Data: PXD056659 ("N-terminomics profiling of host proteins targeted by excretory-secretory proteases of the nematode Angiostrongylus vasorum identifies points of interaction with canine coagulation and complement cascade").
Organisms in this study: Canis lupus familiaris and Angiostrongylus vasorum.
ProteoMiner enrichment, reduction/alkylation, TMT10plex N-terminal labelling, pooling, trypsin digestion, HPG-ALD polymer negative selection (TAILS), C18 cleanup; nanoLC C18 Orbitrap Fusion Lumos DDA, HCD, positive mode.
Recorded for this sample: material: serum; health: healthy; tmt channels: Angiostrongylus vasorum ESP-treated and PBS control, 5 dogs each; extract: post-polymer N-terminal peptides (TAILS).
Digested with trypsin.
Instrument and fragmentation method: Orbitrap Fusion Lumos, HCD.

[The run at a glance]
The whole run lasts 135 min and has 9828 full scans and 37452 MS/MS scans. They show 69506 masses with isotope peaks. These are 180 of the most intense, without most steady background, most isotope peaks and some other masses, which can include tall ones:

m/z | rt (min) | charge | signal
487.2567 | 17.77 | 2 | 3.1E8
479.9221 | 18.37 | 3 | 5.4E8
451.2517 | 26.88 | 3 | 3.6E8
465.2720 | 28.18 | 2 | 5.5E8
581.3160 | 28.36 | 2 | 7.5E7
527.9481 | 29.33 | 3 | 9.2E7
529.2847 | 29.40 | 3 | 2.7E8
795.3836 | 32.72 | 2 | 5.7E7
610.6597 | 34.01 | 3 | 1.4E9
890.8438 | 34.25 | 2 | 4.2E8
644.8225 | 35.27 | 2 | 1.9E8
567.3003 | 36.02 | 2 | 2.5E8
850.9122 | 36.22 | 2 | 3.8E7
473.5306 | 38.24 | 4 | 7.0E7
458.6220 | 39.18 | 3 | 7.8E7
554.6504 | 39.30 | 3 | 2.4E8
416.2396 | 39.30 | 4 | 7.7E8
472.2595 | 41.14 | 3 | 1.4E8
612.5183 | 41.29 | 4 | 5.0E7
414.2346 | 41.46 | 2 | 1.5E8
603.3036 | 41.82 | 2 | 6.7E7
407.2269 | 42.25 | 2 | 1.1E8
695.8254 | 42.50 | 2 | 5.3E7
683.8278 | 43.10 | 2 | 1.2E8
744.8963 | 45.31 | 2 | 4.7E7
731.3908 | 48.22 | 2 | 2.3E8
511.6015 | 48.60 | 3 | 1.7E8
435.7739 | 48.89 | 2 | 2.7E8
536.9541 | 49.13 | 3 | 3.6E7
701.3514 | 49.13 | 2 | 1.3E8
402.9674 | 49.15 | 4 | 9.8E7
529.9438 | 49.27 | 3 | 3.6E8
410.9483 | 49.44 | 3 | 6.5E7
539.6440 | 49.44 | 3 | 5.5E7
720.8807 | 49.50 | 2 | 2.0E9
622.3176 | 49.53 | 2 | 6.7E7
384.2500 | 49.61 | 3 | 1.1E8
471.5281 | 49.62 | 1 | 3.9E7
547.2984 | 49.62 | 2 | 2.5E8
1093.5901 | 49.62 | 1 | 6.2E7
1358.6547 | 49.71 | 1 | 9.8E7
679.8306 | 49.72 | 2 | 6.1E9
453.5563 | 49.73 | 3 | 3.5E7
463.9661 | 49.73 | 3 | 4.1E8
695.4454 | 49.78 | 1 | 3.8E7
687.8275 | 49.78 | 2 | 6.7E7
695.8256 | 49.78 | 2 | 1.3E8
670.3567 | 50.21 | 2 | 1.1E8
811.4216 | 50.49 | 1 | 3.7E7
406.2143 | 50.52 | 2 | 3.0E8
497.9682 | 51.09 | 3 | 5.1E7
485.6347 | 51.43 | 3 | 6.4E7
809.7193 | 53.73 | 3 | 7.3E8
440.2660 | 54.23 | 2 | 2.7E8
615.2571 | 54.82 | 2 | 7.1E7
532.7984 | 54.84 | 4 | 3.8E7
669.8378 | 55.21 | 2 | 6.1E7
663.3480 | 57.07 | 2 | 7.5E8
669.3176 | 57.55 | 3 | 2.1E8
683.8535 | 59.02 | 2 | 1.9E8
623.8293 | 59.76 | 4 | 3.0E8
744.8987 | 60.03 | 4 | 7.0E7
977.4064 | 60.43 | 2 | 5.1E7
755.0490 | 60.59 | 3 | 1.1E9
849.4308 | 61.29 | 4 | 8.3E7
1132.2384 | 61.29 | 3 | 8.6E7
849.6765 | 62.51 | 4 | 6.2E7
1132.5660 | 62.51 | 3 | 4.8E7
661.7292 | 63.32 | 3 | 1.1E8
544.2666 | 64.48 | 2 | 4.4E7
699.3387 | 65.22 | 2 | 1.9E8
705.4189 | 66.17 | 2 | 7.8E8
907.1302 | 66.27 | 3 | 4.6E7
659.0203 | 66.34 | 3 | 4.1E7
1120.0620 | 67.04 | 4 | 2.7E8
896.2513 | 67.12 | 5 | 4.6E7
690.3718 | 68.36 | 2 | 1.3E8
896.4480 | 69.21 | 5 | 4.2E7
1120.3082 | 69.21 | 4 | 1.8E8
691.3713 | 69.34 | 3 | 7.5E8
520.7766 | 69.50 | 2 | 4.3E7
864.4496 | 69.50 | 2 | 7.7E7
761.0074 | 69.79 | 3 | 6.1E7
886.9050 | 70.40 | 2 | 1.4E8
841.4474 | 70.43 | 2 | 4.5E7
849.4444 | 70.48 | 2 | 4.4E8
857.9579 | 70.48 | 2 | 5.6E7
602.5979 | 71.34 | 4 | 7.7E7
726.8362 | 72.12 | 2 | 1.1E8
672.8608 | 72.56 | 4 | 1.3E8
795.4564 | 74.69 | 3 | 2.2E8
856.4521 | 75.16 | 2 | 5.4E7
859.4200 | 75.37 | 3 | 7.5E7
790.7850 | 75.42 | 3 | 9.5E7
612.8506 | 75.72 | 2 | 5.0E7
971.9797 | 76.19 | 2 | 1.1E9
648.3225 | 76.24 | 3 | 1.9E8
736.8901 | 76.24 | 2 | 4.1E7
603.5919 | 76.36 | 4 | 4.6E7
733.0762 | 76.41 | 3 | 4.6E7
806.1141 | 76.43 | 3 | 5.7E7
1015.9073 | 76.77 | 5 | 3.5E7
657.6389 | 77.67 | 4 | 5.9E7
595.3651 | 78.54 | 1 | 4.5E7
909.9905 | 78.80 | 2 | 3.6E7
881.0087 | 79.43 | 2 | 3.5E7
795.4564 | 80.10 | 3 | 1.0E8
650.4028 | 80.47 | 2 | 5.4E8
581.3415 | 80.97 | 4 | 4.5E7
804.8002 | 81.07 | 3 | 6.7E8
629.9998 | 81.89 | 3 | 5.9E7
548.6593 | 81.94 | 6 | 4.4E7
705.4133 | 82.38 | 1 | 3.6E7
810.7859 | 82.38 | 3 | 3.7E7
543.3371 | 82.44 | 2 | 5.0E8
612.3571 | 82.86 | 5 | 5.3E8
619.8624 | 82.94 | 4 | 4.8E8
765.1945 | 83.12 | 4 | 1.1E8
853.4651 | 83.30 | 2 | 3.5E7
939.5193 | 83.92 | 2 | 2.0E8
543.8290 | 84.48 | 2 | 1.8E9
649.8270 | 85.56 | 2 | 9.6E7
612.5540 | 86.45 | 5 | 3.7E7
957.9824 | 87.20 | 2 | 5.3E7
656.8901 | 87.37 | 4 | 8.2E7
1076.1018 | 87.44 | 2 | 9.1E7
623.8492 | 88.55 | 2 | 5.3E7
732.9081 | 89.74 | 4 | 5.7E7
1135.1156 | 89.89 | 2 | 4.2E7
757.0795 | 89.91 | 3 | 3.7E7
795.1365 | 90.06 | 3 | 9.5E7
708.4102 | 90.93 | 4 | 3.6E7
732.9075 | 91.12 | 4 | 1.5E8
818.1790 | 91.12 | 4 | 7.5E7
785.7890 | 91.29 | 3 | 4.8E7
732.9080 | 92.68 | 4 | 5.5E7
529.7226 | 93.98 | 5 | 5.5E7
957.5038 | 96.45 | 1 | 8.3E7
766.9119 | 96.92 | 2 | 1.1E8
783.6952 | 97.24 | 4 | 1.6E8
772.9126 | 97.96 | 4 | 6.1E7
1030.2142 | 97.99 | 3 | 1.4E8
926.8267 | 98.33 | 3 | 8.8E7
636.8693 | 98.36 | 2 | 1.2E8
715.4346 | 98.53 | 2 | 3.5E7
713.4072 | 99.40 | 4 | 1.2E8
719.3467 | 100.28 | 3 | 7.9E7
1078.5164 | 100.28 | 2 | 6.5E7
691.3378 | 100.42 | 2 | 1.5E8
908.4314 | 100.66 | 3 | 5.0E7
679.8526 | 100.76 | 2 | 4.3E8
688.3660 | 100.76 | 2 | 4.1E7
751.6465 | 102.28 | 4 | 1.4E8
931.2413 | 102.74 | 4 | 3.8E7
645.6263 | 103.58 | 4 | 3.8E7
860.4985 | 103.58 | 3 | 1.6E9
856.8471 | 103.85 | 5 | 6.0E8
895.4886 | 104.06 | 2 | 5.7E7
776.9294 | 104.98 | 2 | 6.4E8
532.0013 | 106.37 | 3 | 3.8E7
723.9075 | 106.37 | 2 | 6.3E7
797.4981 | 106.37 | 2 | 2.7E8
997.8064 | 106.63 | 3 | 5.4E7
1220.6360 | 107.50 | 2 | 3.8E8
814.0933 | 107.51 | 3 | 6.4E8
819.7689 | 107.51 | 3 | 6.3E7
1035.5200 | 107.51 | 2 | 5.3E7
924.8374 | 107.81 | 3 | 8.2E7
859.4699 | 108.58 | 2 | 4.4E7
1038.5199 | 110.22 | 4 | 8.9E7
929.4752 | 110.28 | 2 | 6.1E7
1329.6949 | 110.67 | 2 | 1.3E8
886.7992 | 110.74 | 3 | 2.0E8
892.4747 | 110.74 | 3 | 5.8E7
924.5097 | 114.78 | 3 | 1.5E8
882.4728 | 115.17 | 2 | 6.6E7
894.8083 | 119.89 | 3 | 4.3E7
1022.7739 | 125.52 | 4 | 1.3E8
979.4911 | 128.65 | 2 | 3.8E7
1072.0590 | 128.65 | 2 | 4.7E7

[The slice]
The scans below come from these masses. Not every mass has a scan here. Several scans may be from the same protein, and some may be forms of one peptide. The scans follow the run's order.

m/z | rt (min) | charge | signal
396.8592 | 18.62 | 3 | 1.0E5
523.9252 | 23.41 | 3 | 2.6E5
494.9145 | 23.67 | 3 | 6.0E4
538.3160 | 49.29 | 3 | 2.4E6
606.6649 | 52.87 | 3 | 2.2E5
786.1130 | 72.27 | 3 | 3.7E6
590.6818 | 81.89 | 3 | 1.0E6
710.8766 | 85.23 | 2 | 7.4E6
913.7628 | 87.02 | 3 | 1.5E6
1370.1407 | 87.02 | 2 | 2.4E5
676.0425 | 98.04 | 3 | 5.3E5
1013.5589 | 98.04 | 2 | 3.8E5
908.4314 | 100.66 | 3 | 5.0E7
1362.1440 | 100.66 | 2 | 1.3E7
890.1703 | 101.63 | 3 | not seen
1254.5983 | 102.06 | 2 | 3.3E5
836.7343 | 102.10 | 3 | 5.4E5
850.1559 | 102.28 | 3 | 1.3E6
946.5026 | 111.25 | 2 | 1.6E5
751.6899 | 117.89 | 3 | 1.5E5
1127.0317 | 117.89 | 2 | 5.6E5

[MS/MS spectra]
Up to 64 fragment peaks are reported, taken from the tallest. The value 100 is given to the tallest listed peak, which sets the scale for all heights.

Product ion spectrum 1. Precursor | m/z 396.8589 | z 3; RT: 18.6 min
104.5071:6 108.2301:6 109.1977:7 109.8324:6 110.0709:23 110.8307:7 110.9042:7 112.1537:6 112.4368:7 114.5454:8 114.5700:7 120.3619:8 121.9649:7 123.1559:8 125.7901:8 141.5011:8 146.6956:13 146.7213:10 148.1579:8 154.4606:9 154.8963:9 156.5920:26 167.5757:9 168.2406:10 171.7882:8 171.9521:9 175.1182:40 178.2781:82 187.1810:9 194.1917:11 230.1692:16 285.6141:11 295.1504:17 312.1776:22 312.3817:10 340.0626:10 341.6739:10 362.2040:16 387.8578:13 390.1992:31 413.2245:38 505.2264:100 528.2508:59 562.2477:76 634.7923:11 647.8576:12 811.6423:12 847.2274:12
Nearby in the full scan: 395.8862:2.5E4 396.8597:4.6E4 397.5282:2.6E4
Peptide call: [TMT6plex]-C[Carbamidomethyl]DGVDTHR
Confidence in the match: secure
Marked peaks:
104.5071:6(unknown) 108.2301:6(unknown) 109.1977:7(unknown) 109.8324:6(unknown) 110.0709:23(Imm-H) 110.8307:7(unknown) 110.9042:7(unknown) 112.1537:6(unknown) 112.4368:7(unknown) 114.5454:8(unknown) 114.5700:7(unknown) 120.3619:8(unknown) 121.9649:7(unknown) 123.1559:8(unknown) 125.7901:8(unknown) 141.5011:8(unknown) 146.6956:13(unknown) 146.7213:10(unknown) 148.1579:8(unknown) 154.4606:9(unknown) 154.8963:9(unknown) 156.5920:26(y2^2+) 167.5757:9(unknown) 168.2406:10(unknown) 171.7882:8(unknown) 171.9521:9(unknown) 175.1182:40(y1) 178.2781:82(unknown) 187.1810:9(unknown) 194.1917:11(unknown) 230.1692:16(cleaved tag) 285.6141:11(unknown) 295.1504:17(y2-NH3) 312.1776:22(y2) 312.3817:10(unknown) 340.0626:10(unknown) 341.6739:10(unknown) 362.2040:16(a1) 387.8578:13(unknown) 390.1992:31(b1) 413.2245:38(y3) 505.2264:100(b2) 528.2508:59(y4) 562.2477:76(b3) 634.7923:11(unknown) 647.8576:12(unknown) 811.6423:12(unknown) 847.2274:12(unknown)

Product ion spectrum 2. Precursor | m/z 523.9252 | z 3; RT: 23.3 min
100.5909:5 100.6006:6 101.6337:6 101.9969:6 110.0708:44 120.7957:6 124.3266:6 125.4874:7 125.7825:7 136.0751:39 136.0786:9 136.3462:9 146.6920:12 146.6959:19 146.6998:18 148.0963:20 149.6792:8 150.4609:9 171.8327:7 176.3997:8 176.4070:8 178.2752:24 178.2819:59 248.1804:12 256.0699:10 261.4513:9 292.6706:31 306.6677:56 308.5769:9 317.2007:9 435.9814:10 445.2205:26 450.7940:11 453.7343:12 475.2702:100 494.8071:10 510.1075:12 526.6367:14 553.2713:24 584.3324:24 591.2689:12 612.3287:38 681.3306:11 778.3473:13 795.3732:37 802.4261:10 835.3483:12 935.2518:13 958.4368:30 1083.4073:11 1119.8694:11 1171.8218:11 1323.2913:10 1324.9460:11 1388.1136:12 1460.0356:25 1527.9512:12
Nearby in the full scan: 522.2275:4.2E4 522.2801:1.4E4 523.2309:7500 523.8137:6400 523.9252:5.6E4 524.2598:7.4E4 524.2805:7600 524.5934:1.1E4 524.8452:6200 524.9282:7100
Peptide call: [TMT6plex]-STGHYNQYSQR
Confidence in the match: secure
Marked peaks:
100.5909:5(unknown) 100.6006:6(unknown) 101.6337:6(unknown) 101.9969:6(unknown) 110.0708:44(Imm-H) 120.7957:6(unknown) 124.3266:6(unknown) 125.4874:7(unknown) 125.7825:7(unknown) 136.0751:39(Imm-Y) 136.0786:9(unknown) 136.3462:9(unknown) 146.6920:12(unknown) 146.6959:19(unknown) 146.6998:18(unknown) 148.0963:20(unknown) 149.6792:8(unknown) 150.4609:9(unknown) 171.8327:7(unknown) 176.3997:8(unknown) 176.4070:8(unknown) 178.2752:24(unknown) 178.2819:59(unknown) 248.1804:12(unknown) 256.0699:10(unknown) 261.4513:9(unknown) 292.6706:31(unknown) 306.6677:56(b4^2+) 308.5769:9(unknown) 317.2007:9(b1) 435.9814:10(unknown) 445.2205:26(b6^2+) 450.7940:11(unknown) 453.7343:12(unknown) 475.2702:100(b3) 494.8071:10(unknown) 510.1075:12(unknown) 526.6367:14(unknown) 553.2713:24(y4) 584.3324:24(a4) 591.2689:12(unknown) 612.3287:38(b4) 681.3306:11(y5) 778.3473:13(y6-NH3) 795.3732:37(y6) 802.4261:10(unknown) 835.3483:12(unknown) 935.2518:13(unknown) 958.4368:30(y7) 1083.4073:11(unknown) 1119.8694:11(unknown) 1171.8218:11(unknown) 1323.2913:10(unknown) 1324.9460:11(unknown) 1388.1136:12(unknown) 1460.0356:25(unknown) 1527.9512:12(unknown)

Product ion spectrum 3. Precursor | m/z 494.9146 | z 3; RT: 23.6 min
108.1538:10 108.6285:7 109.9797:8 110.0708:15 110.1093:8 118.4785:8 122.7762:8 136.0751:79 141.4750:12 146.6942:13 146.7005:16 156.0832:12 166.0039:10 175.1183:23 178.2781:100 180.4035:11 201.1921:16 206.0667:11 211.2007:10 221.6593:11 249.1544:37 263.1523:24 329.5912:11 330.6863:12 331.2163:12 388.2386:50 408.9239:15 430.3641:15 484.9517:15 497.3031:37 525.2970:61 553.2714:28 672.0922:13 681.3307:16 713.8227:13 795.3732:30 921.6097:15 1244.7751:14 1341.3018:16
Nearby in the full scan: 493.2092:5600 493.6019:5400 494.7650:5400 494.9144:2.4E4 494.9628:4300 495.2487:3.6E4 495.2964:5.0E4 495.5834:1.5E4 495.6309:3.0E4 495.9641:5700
Relative to scan 2, the neutral mass is about 87.03 Da lighter. The peaks in common include that scan's y4, y5 and y6. Shifted by that mass, divided by the ion's charge: scan 2's b3 to 388.24 (b2 here), b4 to 525.30 (b3 here), b4^2+ to 263.15 (b3^2+ here).
Peptide call: [TMT6plex]-TGHYNQYSQR
Confidence in the match: secure
Marked peaks:
108.1538:10(unknown) 108.6285:7(unknown) 109.9797:8(unknown) 110.0708:15(Imm-H) 110.1093:8(unknown) 118.4785:8(unknown) 122.7762:8(unknown) 136.0751:79(Imm-Y) 141.4750:12(unknown) 146.6942:13(unknown) 146.7005:16(unknown) 156.0832:12(unknown) 166.0039:10(unknown) 175.1183:23(y1) 178.2781:100(unknown) 180.4035:11(unknown) 201.1921:16(unknown) 206.0667:11(unknown) 211.2007:10(unknown) 221.6593:11(unknown) 249.1544:37(unknown) 263.1523:24(b3^2+) 329.5912:11(unknown) 330.6863:12(unknown) 331.2163:12(b1) 388.2386:50(b2) 408.9239:15(unknown) 430.3641:15(unknown) 484.9517:15(unknown) 497.3031:37(a3) 525.2970:61(b3) 553.2714:28(y4) 672.0922:13(unknown) 681.3307:16(y5) 713.8227:13(unknown) 795.3732:30(y6) 921.6097:15(unknown) 1244.7751:14(unknown) 1341.3018:16(unknown)

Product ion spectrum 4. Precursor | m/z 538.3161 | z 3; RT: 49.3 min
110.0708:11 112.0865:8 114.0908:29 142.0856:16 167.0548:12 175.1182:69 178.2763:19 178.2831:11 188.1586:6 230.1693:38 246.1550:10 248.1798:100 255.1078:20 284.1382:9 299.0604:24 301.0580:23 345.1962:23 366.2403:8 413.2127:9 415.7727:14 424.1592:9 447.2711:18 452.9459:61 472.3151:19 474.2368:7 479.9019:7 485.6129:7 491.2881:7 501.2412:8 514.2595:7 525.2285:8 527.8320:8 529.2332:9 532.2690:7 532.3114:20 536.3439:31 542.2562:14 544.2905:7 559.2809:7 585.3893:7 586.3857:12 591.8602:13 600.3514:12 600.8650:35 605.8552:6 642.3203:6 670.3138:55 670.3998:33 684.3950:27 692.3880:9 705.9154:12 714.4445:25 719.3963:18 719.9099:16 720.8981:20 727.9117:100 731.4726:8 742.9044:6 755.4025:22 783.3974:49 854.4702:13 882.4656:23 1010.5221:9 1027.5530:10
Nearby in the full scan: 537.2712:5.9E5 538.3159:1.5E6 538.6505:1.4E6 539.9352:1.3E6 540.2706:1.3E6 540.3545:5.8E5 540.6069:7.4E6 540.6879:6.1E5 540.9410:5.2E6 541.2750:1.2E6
Peptide call: [Acetyl]-VDREQLVQK[TMT6plex]AR
Confidence in the match: secure
Marked peaks:
110.0708:11(unknown) 112.0865:8(Imm-R-NH3) 114.0908:29(a1) 142.0856:16(b1) 167.0548:12(unknown) 175.1182:69(y1) 178.2763:19(unknown) 178.2831:11(unknown) 188.1586:6(unknown) 230.1693:38(cleaved tag) 246.1550:10(y2) 248.1798:100(unknown) 255.1078:20(unknown) 284.1382:9(unknown) 299.0604:24(unknown) 301.0580:23(unknown) 345.1962:23(unknown) 366.2403:8(y4^2+) 413.2127:9(b3) 415.7727:14(y5^2+) 424.1592:9(unknown) 447.2711:18(unknown) 452.9459:61(y9^3+) 472.3151:19(y6^2+) 474.2368:7(unknown) 479.9019:7(unknown) 485.6129:7(unknown) 491.2881:7(y10^3+) 501.2412:8(unknown) 514.2595:7(a4) 525.2285:8(b4-NH3) 527.8320:8(y7-NH3^2+) 529.2332:9(DREQ internal) 532.2690:7(unknown) 532.3114:20(precursor-H2O^3+) 536.3439:31(y7^2+) 542.2562:14(b4) 544.2905:7(unknown) 559.2809:7(unknown) 585.3893:7(VQK[TMT6plex] internal) 586.3857:12(y3-NH3) 591.8602:13(y8-H2O^2+) 600.3514:12(unknown) 600.8650:35(y8^2+) 605.8552:6(unknown) 642.3203:6(a5) 670.3138:55(b5) 670.3998:33(y9-NH3^2+) 684.3950:27(b9^2+) 692.3880:9(unknown) 705.9154:12(unknown) 714.4445:25(y4-NH3) 719.3963:18(unknown) 719.9099:16(b10^2+) 720.8981:20(unknown) 727.9117:100(y10-NH3^2+) 731.4726:8(y4) 742.9044:6(unknown) 755.4025:22(a6) 783.3974:49(b6) 854.4702:13(a7) 882.4656:23(b7) 1010.5221:9(b8) 1027.5530:10(unknown)

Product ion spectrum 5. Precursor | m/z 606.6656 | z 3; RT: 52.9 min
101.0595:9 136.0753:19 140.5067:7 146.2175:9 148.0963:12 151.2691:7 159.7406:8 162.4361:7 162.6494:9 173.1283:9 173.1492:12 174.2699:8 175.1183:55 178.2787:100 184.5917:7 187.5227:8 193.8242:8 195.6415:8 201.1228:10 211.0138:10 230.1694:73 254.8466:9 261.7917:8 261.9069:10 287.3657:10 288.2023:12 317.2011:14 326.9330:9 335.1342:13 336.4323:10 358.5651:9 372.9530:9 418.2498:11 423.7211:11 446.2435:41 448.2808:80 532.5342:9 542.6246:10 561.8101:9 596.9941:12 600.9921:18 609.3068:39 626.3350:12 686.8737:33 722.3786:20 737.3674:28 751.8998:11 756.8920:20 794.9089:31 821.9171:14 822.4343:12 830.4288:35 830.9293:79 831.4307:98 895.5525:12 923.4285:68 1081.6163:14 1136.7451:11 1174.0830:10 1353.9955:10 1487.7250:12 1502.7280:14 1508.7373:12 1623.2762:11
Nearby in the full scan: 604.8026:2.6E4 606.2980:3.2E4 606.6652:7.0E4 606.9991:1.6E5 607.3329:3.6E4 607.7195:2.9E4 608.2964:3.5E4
Peptide call: [TMT6plex]-SEYQADYK[TMT6plex]SLR
Confidence in the match: secure
Marked peaks:
101.0595:9(unknown) 136.0753:19(Imm-Y) 140.5067:7(unknown) 146.2175:9(unknown) 148.0963:12(unknown) 151.2691:7(unknown) 159.7406:8(unknown) 162.4361:7(unknown) 162.6494:9(unknown) 173.1283:9(unknown) 173.1492:12(unknown) 174.2699:8(unknown) 175.1183:55(y1) 178.2787:100(unknown) 184.5917:7(unknown) 187.5227:8(unknown) 193.8242:8(unknown) 195.6415:8(unknown) 201.1228:10(unknown) 211.0138:10(unknown) 230.1694:73(cleaved tag) 254.8466:9(unknown) 261.7917:8(unknown) 261.9069:10(unknown) 287.3657:10(unknown) 288.2023:12(y2) 317.2011:14(b1) 326.9330:9(unknown) 335.1342:13(unknown) 336.4323:10(unknown) 358.5651:9(unknown) 372.9530:9(unknown) 418.2498:11(a2) 423.7211:11(unknown) 446.2435:41(b2) 448.2808:80(y5^2+) 532.5342:9(unknown) 542.6246:10(unknown) 561.8101:9(unknown) 596.9941:12(unknown) 600.9921:18(precursor-NH3^3+) 609.3068:39(b3) 626.3350:12(unknown) 686.8737:33(y9^2+) 722.3786:20(b8^2+) 737.3674:28(b4) 751.8998:11(unknown) 756.8920:20(b9-H2O^2+) 794.9089:31(unknown) 821.9171:14(unknown) 822.4343:12(b10^2+) 830.4288:35(unknown) 830.9293:79(unknown) 831.4307:98(unknown) 895.5525:12(y5) 923.4285:68(b6) 1081.6163:14(y7) 1136.7451:11(unknown) 1174.0830:10(unknown) 1353.9955:10(unknown) 1487.7250:12(unknown) 1502.7280:14(unknown) 1508.7373:12(unknown) 1623.2762:11(unknown)

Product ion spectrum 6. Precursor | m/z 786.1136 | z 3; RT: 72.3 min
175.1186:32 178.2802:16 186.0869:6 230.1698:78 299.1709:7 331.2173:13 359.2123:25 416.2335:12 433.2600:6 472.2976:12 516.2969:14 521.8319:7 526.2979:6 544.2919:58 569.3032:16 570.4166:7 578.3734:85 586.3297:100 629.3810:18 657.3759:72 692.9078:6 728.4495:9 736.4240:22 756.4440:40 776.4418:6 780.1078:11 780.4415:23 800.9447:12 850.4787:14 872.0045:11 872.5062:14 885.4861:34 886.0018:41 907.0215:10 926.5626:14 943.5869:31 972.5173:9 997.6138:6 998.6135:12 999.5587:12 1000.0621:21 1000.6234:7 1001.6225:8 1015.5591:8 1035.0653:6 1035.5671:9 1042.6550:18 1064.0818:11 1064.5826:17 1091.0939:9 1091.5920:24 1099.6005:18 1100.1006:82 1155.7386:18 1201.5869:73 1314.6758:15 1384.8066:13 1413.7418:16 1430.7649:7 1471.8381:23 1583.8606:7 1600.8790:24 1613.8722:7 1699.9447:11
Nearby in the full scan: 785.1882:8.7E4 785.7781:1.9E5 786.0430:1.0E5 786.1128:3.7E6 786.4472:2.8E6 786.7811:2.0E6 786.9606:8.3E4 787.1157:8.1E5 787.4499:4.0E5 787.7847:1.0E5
Peptide call: [TMT6plex]-EVQLGESGGDLVK[TMT6plex]PGGSLR
Confidence in the match: favoured
Marked peaks:
175.1186:32(y1) 178.2802:16(unknown) 186.0869:6(unknown) 230.1698:78(cleaved tag) 299.1709:7(QLG internal) 331.2173:13(a1) 359.2123:25(b1) 416.2335:12(unknown) 433.2600:6(unknown) 472.2976:12(y7^2+) 516.2969:14(unknown) 521.8319:7(y8^2+) 526.2979:6(unknown) 544.2919:58(unknown) 569.3032:16(unknown) 570.4166:7(LVK[TMT6plex] internal) 578.3734:85(y9^2+) 586.3297:100(unknown) 629.3810:18(unknown) 657.3759:72(unknown) 692.9078:6(y12^2+) 728.4495:9(a5) 736.4240:22(y13^2+) 756.4440:40(b5) 776.4418:6(unknown) 780.1078:11(precursor-H2O^3+) 780.4415:23(precursor-NH3^3+) 800.9447:12(y14^2+) 850.4787:14(unknown) 872.0045:11(unknown) 872.5062:14(unknown) 885.4861:34(b6) 886.0018:41(b13^2+) 907.0215:10(unknown) 926.5626:14(y7-NH3) 943.5869:31(y7) 972.5173:9(b7) 997.6138:6(unknown) 998.6135:12(unknown) 999.5587:12(y18^2+) 1000.0621:21(y18^2+ isotope) 1000.6234:7(unknown) 1001.6225:8(unknown) 1015.5591:8(unknown) 1035.0653:6(b17^2+) 1035.5671:9(b17^2+ isotope) 1042.6550:18(y8) 1064.0818:11(unknown) 1064.5826:17(unknown) 1091.0939:9(unknown) 1091.5920:24(unknown) 1099.6005:18(unknown) 1100.1006:82(unknown) 1155.7386:18(y9) 1201.5869:73(b10) 1314.6758:15(b11) 1384.8066:13(y12) 1413.7418:16(b12) 1430.7649:7(unknown) 1471.8381:23(y13) 1583.8606:7(y14-NH3) 1600.8790:24(y14) 1613.8722:7(unknown) 1699.9447:11(unknown)

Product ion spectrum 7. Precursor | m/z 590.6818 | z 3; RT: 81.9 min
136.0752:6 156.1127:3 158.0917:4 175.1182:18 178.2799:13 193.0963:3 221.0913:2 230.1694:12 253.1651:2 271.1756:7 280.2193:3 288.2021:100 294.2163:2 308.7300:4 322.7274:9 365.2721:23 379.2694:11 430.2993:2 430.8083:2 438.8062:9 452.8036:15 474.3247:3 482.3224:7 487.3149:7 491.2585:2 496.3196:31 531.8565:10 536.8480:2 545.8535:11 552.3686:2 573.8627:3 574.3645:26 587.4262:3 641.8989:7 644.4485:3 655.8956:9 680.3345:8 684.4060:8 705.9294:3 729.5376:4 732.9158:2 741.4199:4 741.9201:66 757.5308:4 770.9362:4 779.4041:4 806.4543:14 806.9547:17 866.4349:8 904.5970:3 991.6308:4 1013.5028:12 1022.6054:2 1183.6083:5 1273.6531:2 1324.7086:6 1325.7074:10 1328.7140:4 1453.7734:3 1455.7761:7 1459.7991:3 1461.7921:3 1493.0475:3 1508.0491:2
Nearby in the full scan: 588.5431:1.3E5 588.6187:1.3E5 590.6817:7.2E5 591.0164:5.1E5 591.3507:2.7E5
Peptide call: [TMT6plex]-K[TMT6plex]GIFSVGYGDLR
Confidence in the match: secure
Marked peaks:
136.0752:6(Imm-Y) 156.1127:3(unknown) 158.0917:4(y1-NH3) 175.1182:18(y1) 178.2799:13(unknown) 193.0963:3(GY-CO internal) 221.0913:2(GY internal) 230.1694:12(cleaved tag) 253.1651:2(unknown) 271.1756:7(y2-NH3) 280.2193:3(unknown) 288.2021:100(y2) 294.2163:2(b1^2+) 308.7300:4(unknown) 322.7274:9(b2^2+) 365.2721:23(unknown) 379.2694:11(b3^2+) 430.2993:2(unknown) 430.8083:2(unknown) 438.8062:9(unknown) 452.8036:15(b4^2+) 474.3247:3(unknown) 482.3224:7(unknown) 487.3149:7(b5-H2O^2+) 491.2585:2(unknown) 496.3196:31(b5^2+) 531.8565:10(unknown) 536.8480:2(b6-H2O^2+) 545.8535:11(b6^2+) 552.3686:2(unknown) 573.8627:3(unknown) 574.3645:26(b7^2+) 587.4262:3(b1) 641.8989:7(unknown) 644.4485:3(b2) 655.8956:9(b8^2+) 680.3345:8(y6) 684.4060:8(b9^2+) 705.9294:3(unknown) 729.5376:4(a3) 732.9158:2(b10-H2O^2+) 741.4199:4(unknown) 741.9201:66(b10^2+) 757.5308:4(b3) 770.9362:4(unknown) 779.4041:4(y7) 806.4543:14(unknown) 806.9547:17(unknown) 866.4349:8(y8) 904.5970:3(b4) 991.6308:4(b5) 1013.5028:12(y9) 1022.6054:2(unknown) 1183.6083:5(y11) 1273.6531:2(unknown) 1324.7086:6(unknown) 1325.7074:10(unknown) 1328.7140:4(unknown) 1453.7734:3(unknown) 1455.7761:7(unknown) 1459.7991:3(unknown) 1461.7921:3(unknown) 1493.0475:3(unknown) 1508.0491:2(unknown)

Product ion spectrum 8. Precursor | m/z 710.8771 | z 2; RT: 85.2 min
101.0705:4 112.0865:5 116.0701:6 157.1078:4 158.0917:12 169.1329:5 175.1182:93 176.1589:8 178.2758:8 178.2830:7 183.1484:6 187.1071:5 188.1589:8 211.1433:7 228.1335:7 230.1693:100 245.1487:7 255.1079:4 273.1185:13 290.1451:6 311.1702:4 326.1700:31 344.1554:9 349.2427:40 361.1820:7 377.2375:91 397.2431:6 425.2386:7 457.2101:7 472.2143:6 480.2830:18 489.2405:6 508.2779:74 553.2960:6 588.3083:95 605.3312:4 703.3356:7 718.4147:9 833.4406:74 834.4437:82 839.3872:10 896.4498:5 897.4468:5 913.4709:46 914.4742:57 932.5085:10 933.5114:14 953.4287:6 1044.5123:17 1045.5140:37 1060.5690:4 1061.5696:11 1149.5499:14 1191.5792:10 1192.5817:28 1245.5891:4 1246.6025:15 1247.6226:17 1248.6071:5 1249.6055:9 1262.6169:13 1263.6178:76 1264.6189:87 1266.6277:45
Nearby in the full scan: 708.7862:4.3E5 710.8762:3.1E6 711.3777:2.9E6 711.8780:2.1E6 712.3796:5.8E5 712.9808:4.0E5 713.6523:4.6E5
Peptide call: [TMT6plex]-FMPLDVQADR
Confidence in the match: secure
Marked peaks:
101.0705:4(Imm-Q) 112.0865:5(Imm-R-NH3) 116.0701:6(unknown) 157.1078:4(y1-H2O) 158.0917:12(y1-NH3) 169.1329:5(unknown) 175.1182:93(y1) 176.1589:8(unknown) 178.2758:8(unknown) 178.2830:7(unknown) 183.1484:6(PL-CO internal) 187.1071:5(unknown) 188.1589:8(unknown) 211.1433:7(PL internal) 228.1335:7(VQ internal) 230.1693:100(cleaved tag) 245.1487:7(unknown) 255.1079:4(unknown) 273.1185:13(y2-NH3) 290.1451:6(y2) 311.1702:4(unknown) 326.1700:31(PLD internal) 344.1554:9(y3-NH3) 349.2427:40(a1) 361.1820:7(y3) 377.2375:91(b1) 397.2431:6(unknown) 425.2386:7(PLDV internal) 457.2101:7(MPLD internal) 472.2143:6(y4-NH3) 480.2830:18(a2) 489.2405:6(y4) 508.2779:74(b2) 553.2960:6(PLDVQ internal) 588.3083:95(y5) 605.3312:4(b3) 703.3356:7(y6) 718.4147:9(b4) 833.4406:74(b5) 834.4437:82(unknown) 839.3872:10(unknown) 896.4498:5(y8-NH3) 897.4468:5(y8-NH3 isotope) 913.4709:46(y8) 914.4742:57(unknown) 932.5085:10(b6) 933.5114:14(unknown) 953.4287:6(unknown) 1044.5123:17(y9) 1045.5140:37(unknown) 1060.5690:4(b7) 1061.5696:11(unknown) 1149.5499:14(unknown) 1191.5792:10(unknown) 1192.5817:28(unknown) 1245.5891:4(unknown) 1246.6025:15(unknown) 1247.6226:17(unknown) 1248.6071:5(unknown) 1249.6055:9(unknown) 1262.6169:13(unknown) 1263.6178:76(unknown) 1264.6189:87(unknown) 1266.6277:45(unknown)

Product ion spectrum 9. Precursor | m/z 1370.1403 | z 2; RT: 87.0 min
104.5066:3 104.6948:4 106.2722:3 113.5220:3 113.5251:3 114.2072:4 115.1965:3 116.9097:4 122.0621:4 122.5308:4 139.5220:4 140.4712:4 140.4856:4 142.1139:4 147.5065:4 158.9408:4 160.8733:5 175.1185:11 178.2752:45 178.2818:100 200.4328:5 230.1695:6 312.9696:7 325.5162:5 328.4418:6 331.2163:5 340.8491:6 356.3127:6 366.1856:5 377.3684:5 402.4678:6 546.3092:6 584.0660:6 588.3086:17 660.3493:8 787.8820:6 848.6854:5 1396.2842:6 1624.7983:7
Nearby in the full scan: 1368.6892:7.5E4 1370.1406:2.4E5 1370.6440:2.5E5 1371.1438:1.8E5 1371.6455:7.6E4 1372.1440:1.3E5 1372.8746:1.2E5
Peptide call: [TMT6plex]-TNTNVNC[Carbamidomethyl]PIEC[Carbamidomethyl]FM[Oxidation]PLDVQADR
Confidence in the match: probable
Marked peaks:
104.5066:3(unknown) 104.6948:4(unknown) 106.2722:3(unknown) 113.5220:3(unknown) 113.5251:3(unknown) 114.2072:4(unknown) 115.1965:3(unknown) 116.9097:4(unknown) 122.0621:4(unknown) 122.5308:4(unknown) 139.5220:4(unknown) 140.4712:4(unknown) 140.4856:4(unknown) 142.1139:4(unknown) 147.5065:4(unknown) 158.9408:4(unknown) 160.8733:5(unknown) 175.1185:11(y1) 178.2752:45(unknown) 178.2818:100(unknown) 200.4328:5(unknown) 230.1695:6(cleaved tag) 312.9696:7(unknown) 325.5162:5(unknown) 328.4418:6(unknown) 331.2163:5(b1) 340.8491:6(unknown) 356.3127:6(unknown) 366.1856:5(unknown) 377.3684:5(unknown) 402.4678:6(unknown) 546.3092:6(b3) 584.0660:6(unknown) 588.3086:17(y5) 660.3493:8(b4) 787.8820:6(unknown) 848.6854:5(unknown) 1396.2842:6(unknown) 1624.7983:7(unknown)

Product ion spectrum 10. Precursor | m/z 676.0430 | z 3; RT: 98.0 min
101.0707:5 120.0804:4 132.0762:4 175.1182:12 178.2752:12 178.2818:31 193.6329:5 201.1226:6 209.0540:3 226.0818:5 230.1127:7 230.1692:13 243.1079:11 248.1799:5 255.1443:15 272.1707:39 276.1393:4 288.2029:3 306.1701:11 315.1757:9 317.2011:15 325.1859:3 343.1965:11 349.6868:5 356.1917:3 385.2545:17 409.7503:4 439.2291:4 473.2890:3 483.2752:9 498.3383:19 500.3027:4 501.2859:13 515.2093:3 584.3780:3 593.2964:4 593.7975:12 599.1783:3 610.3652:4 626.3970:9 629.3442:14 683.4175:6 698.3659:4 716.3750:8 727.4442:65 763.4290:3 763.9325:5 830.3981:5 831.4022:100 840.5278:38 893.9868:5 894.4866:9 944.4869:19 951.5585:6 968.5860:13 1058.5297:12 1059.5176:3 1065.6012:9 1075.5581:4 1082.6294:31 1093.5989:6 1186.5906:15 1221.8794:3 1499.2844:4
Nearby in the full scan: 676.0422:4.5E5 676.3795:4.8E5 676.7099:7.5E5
Peptide call: [TMT6plex]-SPSQSDINQITQLLPR
Confidence in the match: secure
Marked peaks:
101.0707:5(Imm-Q) 120.0804:4(unknown) 132.0762:4(unknown) 175.1182:12(y1) 178.2752:12(unknown) 178.2818:31(unknown) 193.6329:5(unknown) 201.1226:6(unknown) 209.0540:3(unknown) 226.0818:5(unknown) 230.1127:7(TQ internal) 230.1692:13(cleaved tag) 243.1079:11(NQ internal) 248.1799:5(unknown) 255.1443:15(y2-NH3) 272.1707:39(y2) 276.1393:4(unknown) 288.2029:3(unknown) 306.1701:11(unknown) 315.1757:9(unknown) 317.2011:15(b1) 325.1859:3(QIT-H2O internal) 343.1965:11(QIT internal) 349.6868:5(unknown) 356.1917:3(INQ internal) 385.2545:17(y3) 409.7503:4(unknown) 439.2291:4(unknown) 473.2890:3(a3) 483.2752:9(b3-H2O) 498.3383:19(y4) 500.3027:4(unknown) 501.2859:13(b3) 515.2093:3(PSQSD internal) 584.3780:3(unknown) 593.2964:4(unknown) 593.7975:12(unknown) 599.1783:3(unknown) 610.3652:4(unknown) 626.3970:9(y5) 629.3442:14(b4) 683.4175:6(unknown) 698.3659:4(b5-H2O) 716.3750:8(b5) 727.4442:65(y6) 763.4290:3(unknown) 763.9325:5(unknown) 830.3981:5(unknown) 831.4022:100(b6) 840.5278:38(y7) 893.9868:5(unknown) 894.4866:9(unknown) 944.4869:19(b7) 951.5585:6(y8-NH3) 968.5860:13(y8) 1058.5297:12(b8) 1059.5176:3(unknown) 1065.6012:9(y9-NH3) 1075.5581:4(unknown) 1082.6294:31(y9) 1093.5989:6(unknown) 1186.5906:15(b9) 1221.8794:3(unknown) 1499.2844:4(unknown)

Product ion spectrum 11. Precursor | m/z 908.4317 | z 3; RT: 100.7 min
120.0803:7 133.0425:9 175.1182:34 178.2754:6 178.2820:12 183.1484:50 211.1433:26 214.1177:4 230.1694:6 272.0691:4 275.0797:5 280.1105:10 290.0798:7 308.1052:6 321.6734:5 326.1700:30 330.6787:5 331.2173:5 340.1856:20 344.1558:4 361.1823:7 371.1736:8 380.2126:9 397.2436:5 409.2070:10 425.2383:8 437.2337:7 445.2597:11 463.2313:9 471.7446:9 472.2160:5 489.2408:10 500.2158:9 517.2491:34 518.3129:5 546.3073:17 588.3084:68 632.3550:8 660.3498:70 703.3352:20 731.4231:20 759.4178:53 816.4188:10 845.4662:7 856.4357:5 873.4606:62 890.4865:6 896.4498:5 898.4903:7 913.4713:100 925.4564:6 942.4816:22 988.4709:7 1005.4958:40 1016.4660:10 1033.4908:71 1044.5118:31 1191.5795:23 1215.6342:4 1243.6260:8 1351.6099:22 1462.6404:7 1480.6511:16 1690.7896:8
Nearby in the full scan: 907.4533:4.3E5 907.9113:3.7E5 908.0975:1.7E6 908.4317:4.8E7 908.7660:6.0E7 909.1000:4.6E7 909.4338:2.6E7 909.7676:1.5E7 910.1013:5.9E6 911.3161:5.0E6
Against scan 9, this peptide measures about 15.99 Da lighter. The peaks in common include scan 9's b1, b3, b4, y1 and y5.
Peptide call: [TMT6plex]-TNTNVNC[Carbamidomethyl]PIEC[Carbamidomethyl]FMPLDVQADR
Confidence in the match: secure
Marked peaks:
120.0803:7(Imm-F) 133.0425:9(Imm-C(cam)) 175.1182:34(y1) 178.2754:6(unknown) 178.2820:12(unknown) 183.1484:50(PI-CO internal) 211.1433:26(PI internal) 214.1177:4(NV internal) 230.1694:6(cleaved tag) 272.0691:4(EC[Carbamidomethyl]-H2O internal) 275.0797:5(NC[Carbamidomethyl] internal) 280.1105:10(C[Carbamidomethyl]F-CO internal) 290.0798:7(EC[Carbamidomethyl] internal) 308.1052:6(C[Carbamidomethyl]F internal) 321.6734:5(unknown) 326.1700:30(PLD internal) 330.6787:5(unknown) 331.2173:5(b1) 340.1856:20(PIE internal) 344.1558:4(y3-NH3) 361.1823:7(y3) 371.1736:8(C[Carbamidomethyl]PI internal) 380.2126:9(unknown) 397.2436:5(unknown) 409.2070:10(unknown) 425.2383:8(PLDV internal) 437.2337:7(unknown) 445.2597:11(b2) 463.2313:9(unknown) 471.7446:9(unknown) 472.2160:5(y4-NH3) 489.2408:10(y4) 500.2158:9(C[Carbamidomethyl]PIE internal) 517.2491:34(unknown) 518.3129:5(a3) 546.3073:17(b3) 588.3084:68(y5) 632.3550:8(a4) 660.3498:70(b4) 703.3352:20(y6) 731.4231:20(a5) 759.4178:53(b5) 816.4188:10(y7) 845.4662:7(a6) 856.4357:5(b6-NH3) 873.4606:62(b6) 890.4865:6(unknown) 896.4498:5(y8-NH3) 898.4903:7(unknown) 913.4713:100(y8) 925.4564:6(unknown) 942.4816:22(unknown) 988.4709:7(unknown) 1005.4958:40(a7) 1016.4660:10(b7-NH3) 1033.4908:71(b7) 1044.5118:31(y9) 1191.5795:23(y10) 1215.6342:4(a9) 1243.6260:8(b9) 1351.6099:22(y11) 1462.6404:7(y12-H2O) 1480.6511:16(y12) 1690.7896:8(y14)

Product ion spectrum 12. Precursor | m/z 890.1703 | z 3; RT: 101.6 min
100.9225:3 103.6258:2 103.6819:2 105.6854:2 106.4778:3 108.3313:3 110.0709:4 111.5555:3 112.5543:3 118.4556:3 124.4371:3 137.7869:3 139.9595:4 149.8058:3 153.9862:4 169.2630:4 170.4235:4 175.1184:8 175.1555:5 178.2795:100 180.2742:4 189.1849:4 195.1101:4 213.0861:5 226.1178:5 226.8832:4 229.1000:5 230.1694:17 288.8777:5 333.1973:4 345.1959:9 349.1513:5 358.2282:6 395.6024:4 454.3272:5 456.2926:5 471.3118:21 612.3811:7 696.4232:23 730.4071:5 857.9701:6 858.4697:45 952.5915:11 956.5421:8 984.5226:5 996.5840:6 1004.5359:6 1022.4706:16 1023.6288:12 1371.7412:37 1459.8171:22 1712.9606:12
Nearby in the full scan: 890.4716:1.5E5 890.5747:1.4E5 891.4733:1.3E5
Peptide call: [TMT6plex]-QLPQPYPGVPMAHAAVNVLPLAR
Confidence in the match: probable
Marked peaks:
100.9225:3(unknown) 103.6258:2(unknown) 103.6819:2(unknown) 105.6854:2(unknown) 106.4778:3(unknown) 108.3313:3(unknown) 110.0709:4(Imm-H) 111.5555:3(unknown) 112.5543:3(unknown) 118.4556:3(unknown) 124.4371:3(unknown) 137.7869:3(unknown) 139.9595:4(unknown) 149.8058:3(unknown) 153.9862:4(unknown) 169.2630:4(unknown) 170.4235:4(unknown) 175.1184:8(y1) 175.1555:5(unknown) 178.2795:100(unknown) 180.2742:4(unknown) 189.1849:4(unknown) 195.1101:4(unknown) 213.0861:5(unknown) 226.1178:5(unknown) 226.8832:4(unknown) 229.1000:5(unknown) 230.1694:17(cleaved tag) 288.8777:5(unknown) 333.1973:4(unknown) 345.1959:9(unknown) 349.1513:5(unknown) 358.2282:6(b1) 395.6024:4(unknown) 454.3272:5(unknown) 456.2926:5(y4) 471.3118:21(b2) 612.3811:7(unknown) 696.4232:23(b4) 730.4071:5(y14^2+) 857.9701:6(unknown) 858.4697:45(unknown) 952.5915:11(y9) 956.5421:8(b6) 984.5226:5(unknown) 996.5840:6(unknown) 1004.5359:6(unknown) 1022.4706:16(unknown) 1023.6288:12(y10) 1371.7412:37(unknown) 1459.8171:22(y14) 1712.9606:12(y17)

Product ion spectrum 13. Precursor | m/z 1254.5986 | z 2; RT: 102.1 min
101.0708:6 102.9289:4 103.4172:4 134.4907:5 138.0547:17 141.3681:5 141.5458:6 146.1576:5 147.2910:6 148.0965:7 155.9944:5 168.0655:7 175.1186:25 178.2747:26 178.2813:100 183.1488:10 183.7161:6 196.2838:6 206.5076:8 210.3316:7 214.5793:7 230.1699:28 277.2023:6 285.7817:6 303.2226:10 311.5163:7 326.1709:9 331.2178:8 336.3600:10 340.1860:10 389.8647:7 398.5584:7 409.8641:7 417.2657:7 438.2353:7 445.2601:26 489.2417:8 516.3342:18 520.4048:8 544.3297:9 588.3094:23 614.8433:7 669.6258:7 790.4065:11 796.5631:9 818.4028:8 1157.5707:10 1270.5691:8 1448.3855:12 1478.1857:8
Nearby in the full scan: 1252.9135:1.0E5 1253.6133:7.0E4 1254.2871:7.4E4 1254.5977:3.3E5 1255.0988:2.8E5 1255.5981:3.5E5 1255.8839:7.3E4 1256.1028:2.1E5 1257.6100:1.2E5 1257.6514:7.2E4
Relative to scan 11, this peptide measures about 215.09 Da lighter. Recurring here: scan 11's b1, b2, y1, y4 and y5. Moved by the same mass: that scan's b5 to 544.33 (b3 here), b7 to 818.40 (b5 here).
Peptide call: [TMT6plex]-TNVNC[Carbamidomethyl]PIEC[Carbamidomethyl]FMPLDVQADR
Confidence in the match: probable
Marked peaks:
101.0708:6(Imm-Q) 102.9289:4(unknown) 103.4172:4(unknown) 134.4907:5(unknown) 138.0547:17(unknown) 141.3681:5(unknown) 141.5458:6(unknown) 146.1576:5(unknown) 147.2910:6(unknown) 148.0965:7(unknown) 155.9944:5(unknown) 168.0655:7(unknown) 175.1186:25(y1) 178.2747:26(unknown) 178.2813:100(unknown) 183.1488:10(unknown) 183.7161:6(unknown) 196.2838:6(unknown) 206.5076:8(unknown) 210.3316:7(unknown) 214.5793:7(unknown) 230.1699:28(cleaved tag) 277.2023:6(unknown) 285.7817:6(unknown) 303.2226:10(a1) 311.5163:7(unknown) 326.1709:9(PLD internal) 331.2178:8(b1) 336.3600:10(unknown) 340.1860:10(PIE internal) 389.8647:7(unknown) 398.5584:7(unknown) 409.8641:7(unknown) 417.2657:7(a2) 438.2353:7(unknown) 445.2601:26(b2) 489.2417:8(y4) 516.3342:18(a3) 520.4048:8(unknown) 544.3297:9(b3) 588.3094:23(y5) 614.8433:7(unknown) 669.6258:7(unknown) 790.4065:11(a5) 796.5631:9(unknown) 818.4028:8(b5) 1157.5707:10(b8) 1270.5691:8(unknown) 1448.3855:12(unknown) 1478.1857:8(unknown)

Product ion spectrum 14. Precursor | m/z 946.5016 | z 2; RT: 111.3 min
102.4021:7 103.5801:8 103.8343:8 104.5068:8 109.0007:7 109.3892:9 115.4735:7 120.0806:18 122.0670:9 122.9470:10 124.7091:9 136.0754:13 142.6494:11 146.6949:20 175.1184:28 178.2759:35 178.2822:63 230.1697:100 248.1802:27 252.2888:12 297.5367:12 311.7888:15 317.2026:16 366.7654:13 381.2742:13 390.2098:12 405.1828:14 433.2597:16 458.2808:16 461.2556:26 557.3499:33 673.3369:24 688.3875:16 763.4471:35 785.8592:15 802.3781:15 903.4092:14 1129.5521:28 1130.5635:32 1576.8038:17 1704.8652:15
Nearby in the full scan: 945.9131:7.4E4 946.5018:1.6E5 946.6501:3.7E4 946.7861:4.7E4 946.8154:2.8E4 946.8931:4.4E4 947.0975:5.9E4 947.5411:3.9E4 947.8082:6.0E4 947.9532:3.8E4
Peptide call: [TMT6plex]-SGSPDELVDLFGISAR
Confidence in the match: probable
Marked peaks:
102.4021:7(unknown) 103.5801:8(unknown) 103.8343:8(unknown) 104.5068:8(unknown) 109.0007:7(unknown) 109.3892:9(unknown) 115.4735:7(unknown) 120.0806:18(Imm-F) 122.0670:9(unknown) 122.9470:10(unknown) 124.7091:9(unknown) 136.0754:13(unknown) 142.6494:11(unknown) 146.6949:20(unknown) 175.1184:28(y1) 178.2759:35(unknown) 178.2822:63(unknown) 230.1697:100(cleaved tag) 248.1802:27(unknown) 252.2888:12(unknown) 297.5367:12(unknown) 311.7888:15(unknown) 317.2026:16(b1) 366.7654:13(unknown) 381.2742:13(unknown) 390.2098:12(unknown) 405.1828:14(unknown) 433.2597:16(a3) 458.2808:16(unknown) 461.2556:26(b3) 557.3499:33(unknown) 673.3369:24(b5) 688.3875:16(unknown) 763.4471:35(y7) 785.8592:15(unknown) 802.3781:15(b6) 903.4092:14(unknown) 1129.5521:28(b9) 1130.5635:32(b9 isotope) 1576.8038:17(unknown) 1704.8652:15(unknown)

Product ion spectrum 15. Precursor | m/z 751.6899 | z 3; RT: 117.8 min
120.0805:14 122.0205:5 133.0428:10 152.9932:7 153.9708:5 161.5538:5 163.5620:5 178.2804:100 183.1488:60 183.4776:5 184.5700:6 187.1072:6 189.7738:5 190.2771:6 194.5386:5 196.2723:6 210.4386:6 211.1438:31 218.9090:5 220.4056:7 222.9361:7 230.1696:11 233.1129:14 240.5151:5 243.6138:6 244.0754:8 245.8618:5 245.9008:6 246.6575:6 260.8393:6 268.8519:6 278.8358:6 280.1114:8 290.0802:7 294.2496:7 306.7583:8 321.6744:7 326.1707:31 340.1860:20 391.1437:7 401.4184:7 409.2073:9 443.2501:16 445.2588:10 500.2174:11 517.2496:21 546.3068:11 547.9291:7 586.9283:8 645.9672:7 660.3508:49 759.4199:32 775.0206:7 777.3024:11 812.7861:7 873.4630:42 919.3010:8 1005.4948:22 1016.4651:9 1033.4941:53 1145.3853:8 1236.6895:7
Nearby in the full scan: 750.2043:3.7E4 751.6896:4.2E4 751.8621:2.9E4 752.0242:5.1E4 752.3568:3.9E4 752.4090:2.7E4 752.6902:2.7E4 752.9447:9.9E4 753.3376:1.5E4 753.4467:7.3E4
Against scan 11, this peptide measures about 470.23 Da lighter. The peaks in common include that scan's b2, b3, b4, b5, b6 and b7. Shifted by that mass: that scan's y6 to 233.11 (y2 here), y8 to 443.25 (y4 here).
Peptide call: [TMT6plex]-TNTNVNC[Carbamidomethyl]PIEC[Carbamidomethyl]FMPLDV
Confidence in the match: secure
Marked peaks:
120.0805:14(Imm-F) 122.0205:5(unknown) 133.0428:10(Imm-C(cam)) 152.9932:7(unknown) 153.9708:5(unknown) 161.5538:5(unknown) 163.5620:5(unknown) 178.2804:100(unknown) 183.1488:60(unknown) 183.4776:5(unknown) 184.5700:6(unknown) 187.1072:6(unknown) 189.7738:5(unknown) 190.2771:6(unknown) 194.5386:5(unknown) 196.2723:6(unknown) 210.4386:6(unknown) 211.1438:31(unknown) 218.9090:5(unknown) 220.4056:7(unknown) 222.9361:7(unknown) 230.1696:11(cleaved tag) 233.1129:14(y2) 240.5151:5(unknown) 243.6138:6(unknown) 244.0754:8(unknown) 245.8618:5(unknown) 245.9008:6(unknown) 246.6575:6(unknown) 260.8393:6(unknown) 268.8519:6(unknown) 278.8358:6(unknown) 280.1114:8(unknown) 290.0802:7(unknown) 294.2496:7(unknown) 306.7583:8(unknown) 321.6744:7(unknown) 326.1707:31(PLD internal) 340.1860:20(PIE internal) 391.1437:7(unknown) 401.4184:7(unknown) 409.2073:9(unknown) 443.2501:16(y4) 445.2588:10(b2) 500.2174:11(C[Carbamidomethyl]PIE internal) 517.2496:21(unknown) 546.3068:11(b3) 547.9291:7(unknown) 586.9283:8(unknown) 645.9672:7(unknown) 660.3508:49(b4) 759.4199:32(b5) 775.0206:7(unknown) 777.3024:11(unknown) 812.7861:7(unknown) 873.4630:42(b6) 919.3010:8(unknown) 1005.4948:22(a7) 1016.4651:9(b7-NH3) 1033.4941:53(b7) 1145.3853:8(unknown) 1236.6895:7(unknown)

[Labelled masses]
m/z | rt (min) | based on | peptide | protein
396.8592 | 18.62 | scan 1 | [TMT6plex]-C[Carbamidomethyl]DGVDTHR | Pregnancy zone protein-like (A0A8P0NTM6)
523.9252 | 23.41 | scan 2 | [TMT6plex]-STGHYNQYSQR | FN1
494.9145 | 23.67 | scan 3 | [TMT6plex]-TGHYNQYSQR | FN1
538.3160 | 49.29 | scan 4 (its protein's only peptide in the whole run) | [Acetyl]-VDREQLVQK[TMT6plex]AR | YWHAG (rests on one peptide)
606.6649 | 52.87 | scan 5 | [TMT6plex]-SEYQADYK[TMT6plex]SLR | APOB
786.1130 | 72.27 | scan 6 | [TMT6plex]-EVQLGESGGDLVK[TMT6plex]PGGSLR (uncertain) | -
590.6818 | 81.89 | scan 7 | [TMT6plex]-K[TMT6plex]GIFSVGYGDLR | Pregnancy zone protein-like (A0A8P0NTM6)
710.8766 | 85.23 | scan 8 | [TMT6plex]-FMPLDVQADR | FN1
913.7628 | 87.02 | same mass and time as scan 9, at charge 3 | [TMT6plex]-TNTNVNC[Carbamidomethyl]PIEC[Carbamidomethyl]FM[Oxidation]PLDVQADR | FN1
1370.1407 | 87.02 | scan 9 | [TMT6plex]-TNTNVNC[Carbamidomethyl]PIEC[Carbamidomethyl]FM[Oxidation]PLDVQADR | FN1
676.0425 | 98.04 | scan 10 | [TMT6plex]-SPSQSDINQITQLLPR | APOB
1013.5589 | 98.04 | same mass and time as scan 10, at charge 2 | [TMT6plex]-SPSQSDINQITQLLPR | APOB
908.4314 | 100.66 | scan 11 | [TMT6plex]-TNTNVNC[Carbamidomethyl]PIEC[Carbamidomethyl]FMPLDVQADR | FN1
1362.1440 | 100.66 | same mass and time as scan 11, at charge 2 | [TMT6plex]-TNTNVNC[Carbamidomethyl]PIEC[Carbamidomethyl]FMPLDVQADR | FN1
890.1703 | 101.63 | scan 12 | [TMT6plex]-QLPQPYPGVPMAHAAVNVLPLAR | Pregnancy zone protein-like (A0A8P0NTM6)
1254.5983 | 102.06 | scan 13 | [TMT6plex]-TNVNC[Carbamidomethyl]PIEC[Carbamidomethyl]FMPLDVQADR | FN1
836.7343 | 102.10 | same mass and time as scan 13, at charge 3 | [TMT6plex]-TNVNC[Carbamidomethyl]PIEC[Carbamidomethyl]FMPLDVQADR | FN1
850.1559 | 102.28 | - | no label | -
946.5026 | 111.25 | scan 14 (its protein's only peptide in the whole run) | [TMT6plex]-SGSPDELVDLFGISAR | transketolase (A0A0K0CXW0) (rests on one peptide)
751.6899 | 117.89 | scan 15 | [TMT6plex]-TNTNVNC[Carbamidomethyl]PIEC[Carbamidomethyl]FMPLDV | FN1
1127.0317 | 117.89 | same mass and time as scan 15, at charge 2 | [TMT6plex]-TNTNVNC[Carbamidomethyl]PIEC[Carbamidomethyl]FMPLDV | FN1

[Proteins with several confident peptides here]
- Scans 1, 7 and 12: 3 peptides of Pregnancy zone protein-like (LOC611458, A0A8P0NTM6, Canis lupus). These scans cover residues 622-633, 688-710 and 1354-1361 of its 1478 residues.
- Scans 2, 3, 8, 9, 11, 13 and 15: 6 peptides of Fibronectin (FN1, Q28275, Canis lupus). These scans cover residues 2168-2178 and 2183-2203 of its 2208 residues.
- Scans 5 and 10: 2 peptides of Apolipoprotein B (APOB, A0A8I3S4D1, Canis lupus). These scans cover residues 563-578 and 1595-1605 of its 4446 residues.